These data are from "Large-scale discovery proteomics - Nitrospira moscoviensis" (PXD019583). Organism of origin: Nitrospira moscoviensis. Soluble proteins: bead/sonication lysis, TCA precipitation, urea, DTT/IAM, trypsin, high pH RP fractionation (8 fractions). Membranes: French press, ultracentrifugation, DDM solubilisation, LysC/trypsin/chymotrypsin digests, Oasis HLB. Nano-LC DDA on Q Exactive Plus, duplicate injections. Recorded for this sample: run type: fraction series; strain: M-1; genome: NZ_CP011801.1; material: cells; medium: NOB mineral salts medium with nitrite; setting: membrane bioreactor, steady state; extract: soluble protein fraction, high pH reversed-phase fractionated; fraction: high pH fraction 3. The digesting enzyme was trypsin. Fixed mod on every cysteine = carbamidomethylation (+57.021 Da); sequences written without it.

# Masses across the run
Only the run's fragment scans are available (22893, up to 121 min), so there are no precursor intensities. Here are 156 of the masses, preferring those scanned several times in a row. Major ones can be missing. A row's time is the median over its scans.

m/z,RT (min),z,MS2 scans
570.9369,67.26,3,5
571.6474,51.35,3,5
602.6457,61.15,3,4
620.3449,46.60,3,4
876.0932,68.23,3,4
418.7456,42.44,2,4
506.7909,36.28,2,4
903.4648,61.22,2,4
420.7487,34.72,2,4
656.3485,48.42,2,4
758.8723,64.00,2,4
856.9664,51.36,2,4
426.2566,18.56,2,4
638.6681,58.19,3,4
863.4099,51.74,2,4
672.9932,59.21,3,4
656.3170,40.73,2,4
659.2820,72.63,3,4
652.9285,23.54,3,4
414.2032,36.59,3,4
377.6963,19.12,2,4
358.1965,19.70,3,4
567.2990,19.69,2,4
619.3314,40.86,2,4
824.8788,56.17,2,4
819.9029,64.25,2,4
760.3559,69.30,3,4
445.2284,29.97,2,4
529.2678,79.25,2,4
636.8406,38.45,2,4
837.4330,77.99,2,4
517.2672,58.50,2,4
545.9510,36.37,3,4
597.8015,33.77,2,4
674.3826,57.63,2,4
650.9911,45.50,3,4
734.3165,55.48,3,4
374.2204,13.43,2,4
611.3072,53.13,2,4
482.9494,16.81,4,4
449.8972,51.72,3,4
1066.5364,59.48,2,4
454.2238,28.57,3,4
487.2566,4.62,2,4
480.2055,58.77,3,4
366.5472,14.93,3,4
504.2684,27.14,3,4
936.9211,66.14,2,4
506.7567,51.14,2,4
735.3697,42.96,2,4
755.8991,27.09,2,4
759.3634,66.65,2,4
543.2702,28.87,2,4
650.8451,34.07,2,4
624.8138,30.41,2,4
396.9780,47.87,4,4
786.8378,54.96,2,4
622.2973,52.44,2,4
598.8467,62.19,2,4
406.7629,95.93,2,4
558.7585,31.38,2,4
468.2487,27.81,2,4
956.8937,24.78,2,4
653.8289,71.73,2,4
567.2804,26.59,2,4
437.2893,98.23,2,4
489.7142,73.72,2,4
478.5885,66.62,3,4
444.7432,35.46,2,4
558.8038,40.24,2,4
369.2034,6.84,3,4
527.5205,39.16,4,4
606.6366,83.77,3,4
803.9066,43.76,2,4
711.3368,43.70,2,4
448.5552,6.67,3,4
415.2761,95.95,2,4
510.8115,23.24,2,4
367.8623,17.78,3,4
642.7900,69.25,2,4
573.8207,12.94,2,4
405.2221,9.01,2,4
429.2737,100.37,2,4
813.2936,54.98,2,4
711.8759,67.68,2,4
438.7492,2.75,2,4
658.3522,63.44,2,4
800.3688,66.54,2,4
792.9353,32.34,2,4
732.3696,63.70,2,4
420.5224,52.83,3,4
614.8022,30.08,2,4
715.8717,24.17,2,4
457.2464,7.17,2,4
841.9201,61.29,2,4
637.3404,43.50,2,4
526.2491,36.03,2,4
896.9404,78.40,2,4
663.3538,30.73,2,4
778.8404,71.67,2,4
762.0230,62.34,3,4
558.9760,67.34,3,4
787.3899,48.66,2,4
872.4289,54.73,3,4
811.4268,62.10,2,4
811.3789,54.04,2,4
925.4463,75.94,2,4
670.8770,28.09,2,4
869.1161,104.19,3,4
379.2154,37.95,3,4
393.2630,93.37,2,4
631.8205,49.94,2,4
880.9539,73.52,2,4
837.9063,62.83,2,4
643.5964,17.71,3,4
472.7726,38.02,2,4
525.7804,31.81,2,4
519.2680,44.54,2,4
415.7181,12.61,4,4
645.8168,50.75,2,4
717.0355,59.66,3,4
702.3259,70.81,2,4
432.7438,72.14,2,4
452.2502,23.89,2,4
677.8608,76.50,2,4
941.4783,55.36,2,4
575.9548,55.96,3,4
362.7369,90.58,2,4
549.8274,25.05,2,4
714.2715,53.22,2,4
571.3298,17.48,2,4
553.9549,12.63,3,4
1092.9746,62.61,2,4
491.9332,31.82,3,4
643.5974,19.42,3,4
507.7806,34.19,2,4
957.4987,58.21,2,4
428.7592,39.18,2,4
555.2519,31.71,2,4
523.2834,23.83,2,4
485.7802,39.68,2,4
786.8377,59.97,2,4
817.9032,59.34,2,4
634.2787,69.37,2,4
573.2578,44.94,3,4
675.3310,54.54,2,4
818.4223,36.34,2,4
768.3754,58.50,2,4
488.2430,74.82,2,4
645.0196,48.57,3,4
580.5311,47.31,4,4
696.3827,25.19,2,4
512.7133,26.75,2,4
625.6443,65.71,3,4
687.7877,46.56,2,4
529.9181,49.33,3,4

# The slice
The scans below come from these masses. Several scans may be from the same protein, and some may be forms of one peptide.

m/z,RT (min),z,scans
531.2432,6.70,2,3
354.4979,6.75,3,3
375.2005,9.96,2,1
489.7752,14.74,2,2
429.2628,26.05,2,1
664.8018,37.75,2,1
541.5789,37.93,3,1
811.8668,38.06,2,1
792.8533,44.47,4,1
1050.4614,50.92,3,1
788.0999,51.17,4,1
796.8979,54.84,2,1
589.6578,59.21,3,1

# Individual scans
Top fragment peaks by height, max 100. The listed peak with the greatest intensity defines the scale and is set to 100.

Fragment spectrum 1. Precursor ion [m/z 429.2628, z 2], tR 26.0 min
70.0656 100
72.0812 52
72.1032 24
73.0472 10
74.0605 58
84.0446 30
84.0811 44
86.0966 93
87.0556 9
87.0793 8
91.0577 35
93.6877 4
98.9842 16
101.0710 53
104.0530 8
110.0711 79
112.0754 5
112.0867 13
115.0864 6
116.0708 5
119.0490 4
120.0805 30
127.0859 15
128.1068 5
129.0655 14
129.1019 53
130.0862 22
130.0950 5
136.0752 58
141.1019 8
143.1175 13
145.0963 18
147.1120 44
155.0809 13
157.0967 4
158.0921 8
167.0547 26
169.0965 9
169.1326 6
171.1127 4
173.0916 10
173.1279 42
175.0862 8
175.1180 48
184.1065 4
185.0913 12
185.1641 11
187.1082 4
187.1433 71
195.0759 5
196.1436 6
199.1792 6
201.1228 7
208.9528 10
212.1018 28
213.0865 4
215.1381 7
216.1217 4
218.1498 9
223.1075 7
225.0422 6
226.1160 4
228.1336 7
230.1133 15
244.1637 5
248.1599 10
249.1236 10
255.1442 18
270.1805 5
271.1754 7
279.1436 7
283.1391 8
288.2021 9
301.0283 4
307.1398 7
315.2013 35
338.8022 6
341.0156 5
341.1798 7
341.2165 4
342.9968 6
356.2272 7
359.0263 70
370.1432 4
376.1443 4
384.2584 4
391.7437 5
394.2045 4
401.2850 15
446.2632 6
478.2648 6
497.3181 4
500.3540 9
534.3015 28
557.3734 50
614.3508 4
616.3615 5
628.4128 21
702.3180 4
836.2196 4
Candidates, best first:
  GATAGVLIR (0.99)
Fragment annotation:
imm(V) 72.0812
imm(T) 74.0605
imm(L/I) 86.0966
a2 101.0710
imm(R-17) 112.0867
b2 129.0655
y1-17 158.0921
y1 175.1180
b3-18 212.1018
internal AGV 228.1336
b3 230.1133
internal GVL 270.1805
y2-17 271.1754
b4-18 283.1391
y2 288.2021
internal AGVL 341.2165
y7-18(2+) 356.2272
y3-17 384.2584
y8-18(2+) 391.7437
y3 401.2850
y4 500.3540
y5 557.3734
y6 628.4128

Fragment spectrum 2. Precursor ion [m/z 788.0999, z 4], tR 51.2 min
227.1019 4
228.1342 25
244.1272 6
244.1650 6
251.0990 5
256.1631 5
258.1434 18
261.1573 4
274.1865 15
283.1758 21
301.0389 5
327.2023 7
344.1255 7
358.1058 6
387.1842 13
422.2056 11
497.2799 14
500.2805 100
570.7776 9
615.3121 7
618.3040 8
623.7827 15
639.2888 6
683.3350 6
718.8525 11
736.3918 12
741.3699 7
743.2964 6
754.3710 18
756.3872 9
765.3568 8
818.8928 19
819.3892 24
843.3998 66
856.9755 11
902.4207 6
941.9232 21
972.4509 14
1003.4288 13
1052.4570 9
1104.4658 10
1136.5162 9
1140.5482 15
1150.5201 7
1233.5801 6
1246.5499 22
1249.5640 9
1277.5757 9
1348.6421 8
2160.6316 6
Candidates, best first:
  TAAQPSHAHAPAPAGAAEMDYTCPMDPEVR (0.90)
Fragment annotation:
internal PE 227.1019
b3 244.1272
y2 274.1865
internal PMD 344.1255
y7(2+) 422.2056
y4 500.2805
b12(2+) 570.7776
y5 615.3121
b15(2+) 683.3350
b16(2+) 718.8525
b17(2+) 754.3710
b18(2+) 818.8928
b18(2+) M+1 819.3892
y7 843.3998
b20(2+) 941.9232
b10 972.4509
y8 1003.4288
y9 1104.4658
b12 1140.5482
b15-17 1348.6421

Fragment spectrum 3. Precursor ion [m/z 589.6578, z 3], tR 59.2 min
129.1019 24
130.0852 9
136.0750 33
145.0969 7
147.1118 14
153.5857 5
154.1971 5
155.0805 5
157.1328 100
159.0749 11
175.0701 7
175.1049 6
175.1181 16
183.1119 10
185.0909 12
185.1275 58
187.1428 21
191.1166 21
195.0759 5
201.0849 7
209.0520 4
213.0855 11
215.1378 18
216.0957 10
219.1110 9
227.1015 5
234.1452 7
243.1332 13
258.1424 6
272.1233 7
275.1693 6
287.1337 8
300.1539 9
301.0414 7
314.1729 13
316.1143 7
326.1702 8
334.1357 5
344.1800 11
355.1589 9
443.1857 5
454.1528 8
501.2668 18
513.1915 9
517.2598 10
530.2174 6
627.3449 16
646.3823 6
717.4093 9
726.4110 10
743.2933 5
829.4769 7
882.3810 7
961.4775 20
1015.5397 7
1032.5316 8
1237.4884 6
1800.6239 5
Candidates, best first:
  LRIDEVQAEVLPEQK (0.90)
Fragment annotation:
y1-18 129.1019
y1-17 130.0852
y1 147.1118
y2-17 258.1424
y2 275.1693
b5(2+) 314.1729
y4 501.2668
b5 627.3449
b6 726.4110

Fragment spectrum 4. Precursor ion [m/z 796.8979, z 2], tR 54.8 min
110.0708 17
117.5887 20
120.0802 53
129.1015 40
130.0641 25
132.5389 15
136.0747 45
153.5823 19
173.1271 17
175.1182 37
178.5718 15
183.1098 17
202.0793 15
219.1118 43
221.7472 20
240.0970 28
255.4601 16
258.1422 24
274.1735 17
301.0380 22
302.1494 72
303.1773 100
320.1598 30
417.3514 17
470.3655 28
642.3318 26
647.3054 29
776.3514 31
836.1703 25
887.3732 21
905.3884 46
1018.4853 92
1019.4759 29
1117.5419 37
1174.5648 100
Candidates, best first:
  FATVGVLEETQDQR (0.99)
Fragment annotation:
imm(F) 120.0802
y1 175.1182
b2 219.1118
internal TVG 258.1422
b3-18 302.1494
y2 303.1773
b3 320.1598
y5 647.3054
y6 776.3514
y7-18 887.3732
y7 905.3884
y8 1018.4853
y9 1117.5419
y10 1174.5648

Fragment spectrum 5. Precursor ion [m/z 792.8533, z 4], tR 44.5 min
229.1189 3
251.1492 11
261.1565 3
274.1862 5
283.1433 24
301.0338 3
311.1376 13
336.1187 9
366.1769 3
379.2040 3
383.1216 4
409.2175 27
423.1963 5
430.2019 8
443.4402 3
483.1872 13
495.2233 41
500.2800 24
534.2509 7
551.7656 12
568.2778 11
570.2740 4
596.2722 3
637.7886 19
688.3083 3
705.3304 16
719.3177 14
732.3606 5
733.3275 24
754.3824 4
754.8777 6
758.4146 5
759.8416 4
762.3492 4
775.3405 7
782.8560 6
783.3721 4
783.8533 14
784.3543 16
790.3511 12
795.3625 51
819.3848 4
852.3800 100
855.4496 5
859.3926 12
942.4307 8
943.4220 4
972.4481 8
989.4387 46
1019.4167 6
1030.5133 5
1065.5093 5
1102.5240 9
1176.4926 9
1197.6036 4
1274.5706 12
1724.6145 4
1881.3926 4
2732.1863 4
Candidates, best first:
  TAAQPSHAHAPAPAGAAEMDYTCPM[Oxidation]DPEVR isolated at M+3 (0.60)
  anything else (0.40)
Fragment annotation:
y2 274.1862
y7(2+) 430.2019
y4 500.2800
b17(2+) 754.3824
b17(2+) M+1 754.8777
y6 762.3492
y7 859.3926
b10 972.4481
y8 1019.4167

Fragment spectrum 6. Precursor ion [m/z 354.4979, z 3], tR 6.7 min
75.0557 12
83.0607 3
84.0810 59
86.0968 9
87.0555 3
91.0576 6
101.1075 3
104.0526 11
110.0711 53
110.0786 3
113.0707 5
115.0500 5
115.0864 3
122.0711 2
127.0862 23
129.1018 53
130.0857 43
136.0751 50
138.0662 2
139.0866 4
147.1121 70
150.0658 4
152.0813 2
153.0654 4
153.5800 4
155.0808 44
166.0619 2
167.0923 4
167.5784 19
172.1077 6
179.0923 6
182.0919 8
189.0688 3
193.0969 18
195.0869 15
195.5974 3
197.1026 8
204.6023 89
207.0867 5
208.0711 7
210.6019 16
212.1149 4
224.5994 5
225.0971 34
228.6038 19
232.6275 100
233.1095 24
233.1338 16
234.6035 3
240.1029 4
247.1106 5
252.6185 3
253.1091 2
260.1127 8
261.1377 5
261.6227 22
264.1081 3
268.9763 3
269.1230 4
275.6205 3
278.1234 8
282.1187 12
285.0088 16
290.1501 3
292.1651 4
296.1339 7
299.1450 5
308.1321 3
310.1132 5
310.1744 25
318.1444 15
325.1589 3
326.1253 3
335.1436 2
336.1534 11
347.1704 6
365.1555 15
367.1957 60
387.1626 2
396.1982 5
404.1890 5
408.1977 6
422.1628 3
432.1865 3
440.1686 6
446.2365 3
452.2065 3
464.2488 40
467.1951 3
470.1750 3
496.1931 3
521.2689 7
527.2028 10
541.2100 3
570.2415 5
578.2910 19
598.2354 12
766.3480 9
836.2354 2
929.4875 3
Candidates, best first:
  ASHGMGGPGYK (0.99)
Fragment annotation:
imm(K-17) 84.0810
internal GG-28 87.0555
imm(K) 101.1075
imm(M) 104.0526
imm(H) 110.0711
internal GG 115.0500
internal GP-28 127.0862
y1-18 129.1018
y1-17 130.0857
imm(Y) 136.0751
y1 147.1121
internal GP 155.0808
internal HG-28 167.0923
internal GM 189.0688
internal HG 195.0869
internal SH-28 197.1026
internal SH-18 207.0867
internal SH 225.0971
y4(2+) 232.6275
y5(2+) 261.1377
internal SHG-18 264.1081
internal GGPG 269.1230
b3-18 278.1234
internal SHG 282.1187
y2-18 292.1651
b3 296.1339
y2 310.1744
internal PGY 318.1444
internal HGM 326.1253
b4-18 335.1436
y3 367.1957
y4-18 446.2365
y9(2+) 452.2065
y4 464.2488
y5 521.2689
b6 541.2100
a7 570.2415
y6 578.2910
b7 598.2354
y8 766.3480

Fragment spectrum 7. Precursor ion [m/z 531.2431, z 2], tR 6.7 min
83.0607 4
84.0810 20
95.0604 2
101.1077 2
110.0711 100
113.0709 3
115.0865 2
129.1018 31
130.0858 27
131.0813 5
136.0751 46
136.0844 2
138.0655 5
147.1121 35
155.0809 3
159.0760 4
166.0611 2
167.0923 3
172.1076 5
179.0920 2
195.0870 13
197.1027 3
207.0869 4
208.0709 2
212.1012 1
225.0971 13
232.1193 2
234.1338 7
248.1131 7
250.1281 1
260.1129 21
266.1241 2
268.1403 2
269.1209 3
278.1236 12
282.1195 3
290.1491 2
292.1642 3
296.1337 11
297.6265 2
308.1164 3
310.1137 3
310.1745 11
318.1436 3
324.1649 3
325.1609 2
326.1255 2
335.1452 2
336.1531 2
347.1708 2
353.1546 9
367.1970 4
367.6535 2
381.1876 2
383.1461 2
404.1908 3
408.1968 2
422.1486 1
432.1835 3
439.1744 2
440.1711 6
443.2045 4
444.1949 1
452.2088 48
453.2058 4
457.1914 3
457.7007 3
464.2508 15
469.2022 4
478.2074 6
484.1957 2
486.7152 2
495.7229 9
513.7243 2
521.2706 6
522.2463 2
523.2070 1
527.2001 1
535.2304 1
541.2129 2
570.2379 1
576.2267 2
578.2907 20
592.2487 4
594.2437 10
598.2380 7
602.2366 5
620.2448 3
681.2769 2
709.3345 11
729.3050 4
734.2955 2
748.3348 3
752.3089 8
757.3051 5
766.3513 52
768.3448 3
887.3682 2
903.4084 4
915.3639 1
The same neutral mass as scan 6, at another charge and at about the same time. Recurring here: that scan's y1, y2, y3, y4, y5, y6, y8 and y9(2+).
Candidates, best first:
  ASHGMGGPGYK (0.99)
Fragment annotation:
imm(K-17) 84.0810
imm(K) 101.1077
imm(H) 110.0711
y1-18 129.1018
y1-17 130.0858
a2 131.0813
imm(Y) 136.0751
y1 147.1121
internal GP 155.0809
b2 159.0760
internal HG-28 167.0923
internal HG 195.0870
internal SH-28 197.1027
internal SH-18 207.0869
internal GGP 212.1012
internal SH 225.0971
a3 268.1403
internal GGPG 269.1209
b3-18 278.1236
internal SHG 282.1195
y2-18 292.1642
b3 296.1337
y2 310.1745
internal PGY 318.1436
a4 325.1609
internal HGM 326.1255
b4-18 335.1452
b4 353.1546
y3 367.1970
b9-18(2+) 367.6535
internal HGMG 383.1461
y9(2+) 452.2088
y4 464.2508
b5 484.1957
y10-18(2+) 486.7152
y10(2+) 495.7229
y5 521.2706
b6-18 523.2070
b6 541.2129
y6 578.2907
b7 598.2380
y7 709.3345
b9-18 734.2955
b9 752.3089
y8 766.3513
y9 903.4084
b10 915.3639

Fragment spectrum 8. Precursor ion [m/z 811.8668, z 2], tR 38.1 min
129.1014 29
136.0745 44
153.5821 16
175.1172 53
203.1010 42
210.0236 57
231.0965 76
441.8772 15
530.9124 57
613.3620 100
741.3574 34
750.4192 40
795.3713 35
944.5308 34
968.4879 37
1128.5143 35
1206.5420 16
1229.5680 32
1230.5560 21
Candidates, best first:
  TEYTCSMHPEIVR (0.99)
Fragment annotation:
imm(Y) 136.0745
y1 175.1172
a2 203.1010
b2 231.0965
y5 613.3620
y6 750.4192
y8 968.4879
y9 1128.5143
y10 1229.5680

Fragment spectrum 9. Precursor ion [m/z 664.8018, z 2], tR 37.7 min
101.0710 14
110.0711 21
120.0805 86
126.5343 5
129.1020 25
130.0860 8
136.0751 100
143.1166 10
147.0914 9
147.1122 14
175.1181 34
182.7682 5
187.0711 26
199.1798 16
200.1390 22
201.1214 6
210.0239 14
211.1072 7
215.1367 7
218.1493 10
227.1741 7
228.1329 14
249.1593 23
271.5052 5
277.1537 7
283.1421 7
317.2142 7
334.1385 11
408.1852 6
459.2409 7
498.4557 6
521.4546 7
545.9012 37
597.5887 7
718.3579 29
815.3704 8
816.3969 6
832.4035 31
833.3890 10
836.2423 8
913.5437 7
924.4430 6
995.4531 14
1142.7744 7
Candidates, best first:
  EGFYNGTTFHR (0.99)
Fragment annotation:
imm(H) 110.0711
imm(F) 120.0805
imm(Y) 136.0751
y1 175.1181
b2 187.0711
b3 334.1385
y7-17(2+) 408.1852
y3 459.2409
y6 718.3579
y7-17 815.3704
y7 832.4035
y8 995.4531

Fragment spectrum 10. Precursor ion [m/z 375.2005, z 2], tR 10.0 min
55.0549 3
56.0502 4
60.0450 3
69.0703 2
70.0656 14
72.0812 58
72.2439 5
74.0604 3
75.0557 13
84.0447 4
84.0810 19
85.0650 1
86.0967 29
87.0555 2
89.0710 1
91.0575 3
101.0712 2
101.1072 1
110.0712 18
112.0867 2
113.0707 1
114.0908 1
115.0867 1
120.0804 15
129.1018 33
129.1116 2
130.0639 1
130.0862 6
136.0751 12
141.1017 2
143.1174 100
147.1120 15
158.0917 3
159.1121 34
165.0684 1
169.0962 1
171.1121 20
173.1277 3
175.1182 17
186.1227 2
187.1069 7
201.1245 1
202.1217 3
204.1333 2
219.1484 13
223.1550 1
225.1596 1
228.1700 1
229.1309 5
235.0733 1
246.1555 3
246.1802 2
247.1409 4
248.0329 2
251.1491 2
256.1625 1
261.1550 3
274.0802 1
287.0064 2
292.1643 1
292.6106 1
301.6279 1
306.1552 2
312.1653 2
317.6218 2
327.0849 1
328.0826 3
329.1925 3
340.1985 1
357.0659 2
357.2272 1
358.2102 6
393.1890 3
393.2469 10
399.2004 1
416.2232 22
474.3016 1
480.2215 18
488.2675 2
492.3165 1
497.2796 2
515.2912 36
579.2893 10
Candidates, best first:
  GIVSM[Oxidation]AR (0.99)
Fragment annotation:
imm(S) 60.0450
imm(V) 72.0812
imm(L/I) 86.0967
imm(R-17) 112.0867
imm(R) 129.1116
a2 143.1174
y1-17 158.0917
internal VS-28 159.1121
internal VS-18 169.0962
b2 171.1121
y1 175.1182
internal VS 187.1069
y2-17 229.1309
internal SM[Oxidation] 235.0733
y2 246.1555
y3-64 329.1925
y3 393.1890
y4-64 416.2232
y4 480.2215
y5-64 515.2912
y5 579.2893

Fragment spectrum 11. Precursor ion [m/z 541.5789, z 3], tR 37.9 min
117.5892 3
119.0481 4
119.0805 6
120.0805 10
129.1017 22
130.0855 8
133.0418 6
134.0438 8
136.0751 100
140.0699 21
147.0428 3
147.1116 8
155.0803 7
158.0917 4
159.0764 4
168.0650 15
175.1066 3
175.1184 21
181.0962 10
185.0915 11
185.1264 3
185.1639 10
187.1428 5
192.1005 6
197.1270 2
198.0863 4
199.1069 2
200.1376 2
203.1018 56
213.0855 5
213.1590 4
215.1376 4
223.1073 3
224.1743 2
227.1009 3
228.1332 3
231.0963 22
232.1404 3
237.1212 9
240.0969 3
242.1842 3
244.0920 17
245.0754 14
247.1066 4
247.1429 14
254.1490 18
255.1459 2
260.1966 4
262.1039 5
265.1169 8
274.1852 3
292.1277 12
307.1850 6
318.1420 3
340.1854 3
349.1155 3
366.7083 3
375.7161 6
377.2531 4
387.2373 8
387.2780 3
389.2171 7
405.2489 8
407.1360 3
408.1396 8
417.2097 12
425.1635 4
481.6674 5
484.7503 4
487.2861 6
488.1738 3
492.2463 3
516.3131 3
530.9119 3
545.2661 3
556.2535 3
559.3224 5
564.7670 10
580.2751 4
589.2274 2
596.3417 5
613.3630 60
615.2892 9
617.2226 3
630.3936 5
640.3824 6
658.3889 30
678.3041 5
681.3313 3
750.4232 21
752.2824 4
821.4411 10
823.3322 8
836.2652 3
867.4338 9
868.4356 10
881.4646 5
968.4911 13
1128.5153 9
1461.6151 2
Same neutral mass as scan 8, in a different charge state and at about the same time. Shared peaks include scan 8's b2, y1, y5, y6, y8 and y9.
Candidates, best first:
  TEYTCSMHPEIVR (0.99)
Fragment annotation:
imm(C(cam)) 133.0418
imm(Y) 136.0751
y1-17 158.0917
y1 175.1184
internal IV-28 185.1639
internal PE-28 199.1069
a2 203.1018
b2-18 213.0855
internal IV 213.1590
internal PE 227.1009
b2 231.0963
internal YT-28 237.1212
internal YT-18 247.1066
internal YT 265.1169
y2 274.1852
y5(2+) 307.1850
internal PEI 340.1854
internal TCS 349.1155
y6-18(2+) 366.7083
y6(2+) 375.7161
y8(2+) 484.7503
y4 516.3131
y9-17(2+) 556.2535
y9(2+) 564.7670
y5-17 596.3417
y5 613.3630
y10(2+) 615.2892
y6 750.4232
y7 881.4646
y8 968.4911
y9 1128.5153
Looks chimeric with: KLYPGVYQD (2+), giving y1 134.0438, b2 242.1842, y2 262.1039, b3 405.2489, y3 425.1635, b5 559.3224, b6 658.3889, y6 678.3041

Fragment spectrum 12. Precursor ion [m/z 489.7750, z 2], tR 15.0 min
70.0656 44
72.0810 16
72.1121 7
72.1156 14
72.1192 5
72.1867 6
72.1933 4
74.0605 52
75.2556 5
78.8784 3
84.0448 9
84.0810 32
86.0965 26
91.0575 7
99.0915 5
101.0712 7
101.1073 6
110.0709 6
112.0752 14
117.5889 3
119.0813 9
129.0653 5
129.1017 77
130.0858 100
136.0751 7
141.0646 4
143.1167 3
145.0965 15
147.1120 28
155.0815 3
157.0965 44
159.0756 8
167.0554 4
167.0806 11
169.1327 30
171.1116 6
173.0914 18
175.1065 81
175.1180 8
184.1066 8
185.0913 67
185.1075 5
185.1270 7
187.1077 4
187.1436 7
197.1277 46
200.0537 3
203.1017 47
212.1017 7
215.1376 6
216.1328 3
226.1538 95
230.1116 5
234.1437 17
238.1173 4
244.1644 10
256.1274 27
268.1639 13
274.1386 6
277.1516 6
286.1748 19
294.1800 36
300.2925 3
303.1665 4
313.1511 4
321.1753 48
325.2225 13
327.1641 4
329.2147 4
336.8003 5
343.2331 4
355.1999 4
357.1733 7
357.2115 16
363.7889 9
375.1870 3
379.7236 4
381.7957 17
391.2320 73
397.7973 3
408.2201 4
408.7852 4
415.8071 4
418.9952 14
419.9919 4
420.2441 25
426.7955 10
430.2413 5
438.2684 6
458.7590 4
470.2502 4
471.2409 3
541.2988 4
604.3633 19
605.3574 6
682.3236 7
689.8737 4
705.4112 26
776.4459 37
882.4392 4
Candidates, best first:
  TTATIAVSSK (0.99)
Fragment annotation:
imm(V) 72.0810
a1 74.0605
imm(K-17) 84.0810
imm(L/I) 86.0965
imm(K) 101.1073
y1-18 129.1017
y1-17 130.0858
internal AV-28 143.1167
internal TA-28 145.0965
y1 147.1120
internal TA-18 155.0815
internal AV 171.1116
internal TA 173.0914
a2 175.1065
b2-18 185.0913
internal IA 185.1270
internal VS 187.1077
internal TI-28 187.1436
internal TI-18 197.1277
b2 203.1017
internal TI 215.1376
y2-18 216.1328
y2 234.1437
b3-18 256.1274
internal ATI-18 268.1639
b3 274.1386
internal ATI 286.1748
y3-18 303.1665
y3 321.1753
b4-18 357.1733
internal ATIA 357.2115
b4 375.1870
y8-18(2+) 379.7236
y4 420.2441
y9-18(2+) 430.2413
b6-18 541.2988
y6 604.3633
y7 705.4112
y8 776.4459

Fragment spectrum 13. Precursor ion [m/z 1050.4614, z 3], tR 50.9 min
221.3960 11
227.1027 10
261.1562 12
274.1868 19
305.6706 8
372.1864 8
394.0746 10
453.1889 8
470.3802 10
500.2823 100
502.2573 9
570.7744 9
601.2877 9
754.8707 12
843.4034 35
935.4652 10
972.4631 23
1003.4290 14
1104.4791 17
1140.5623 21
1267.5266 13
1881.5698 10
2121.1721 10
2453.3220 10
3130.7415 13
Same neutral mass as scan 2, in a different charge state and at about the same time. The peaks in common include scan 2's b10, b12, b12(2+), y2, y4, y7, y8 and y9.
Candidates, best first:
  TAAQPSHAHAPAPAGAAEMDYTCPMDPEVR (0.90)
Fragment annotation:
internal PE 227.1027
y2 274.1868
b4 372.1864
y4 500.2823
b12(2+) 570.7744
y7 843.4034
b10 972.4631
y8 1003.4290
y9 1104.4791
b12 1140.5623
y10 1267.5266

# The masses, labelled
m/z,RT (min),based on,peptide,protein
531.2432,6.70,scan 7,ASHGMGGPGYK,ppiB
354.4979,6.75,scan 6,ASHGMGGPGYK,ppiB
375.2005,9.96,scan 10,GIVSM[Oxidation]AR,ppiB
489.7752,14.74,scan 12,TTATIAVSSK,ppiB
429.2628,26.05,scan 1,GATAGVLIR,actP
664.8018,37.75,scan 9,EGFYNGTTFHR,ppiB
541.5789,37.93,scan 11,TEYTCSMHPEIVR,actP
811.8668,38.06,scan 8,TEYTCSMHPEIVR,actP
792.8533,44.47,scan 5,TAAQPSHAHAPAPAGAAEMDYTCPM[Oxidation]DPEVR isolated at M+3 (uncertain),"actP, if the peptide is right"
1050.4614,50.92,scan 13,TAAQPSHAHAPAPAGAAEMDYTCPMDPEVR,actP
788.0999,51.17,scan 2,TAAQPSHAHAPAPAGAAEMDYTCPMDPEVR,actP
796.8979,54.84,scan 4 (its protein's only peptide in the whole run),FATVGVLEETQDQR,Putative Serine protease (A0A0K2G9Z8) (rests on one peptide)
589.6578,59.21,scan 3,LRIDEVQAEVLPEQK,actP

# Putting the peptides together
- Scans 1, 2, 3, 8, 11 and 13: 4 peptides of P-type copper-exporting ATPase (actP, A0A0K2GE73). These scans cover residues 140-169, 195-207, 561-569 and 752-766 of its 897 residues. Scan 5 may belong here too.
- Scans 6, 7, 9, 10 and 12: 4 peptides of Peptidyl-prolyl cis-trans isomerase (ppiB, A0A0K2GAE0). These scans cover residues 8-17, 46-56, 76-86 and 99-105 of its 169 residues.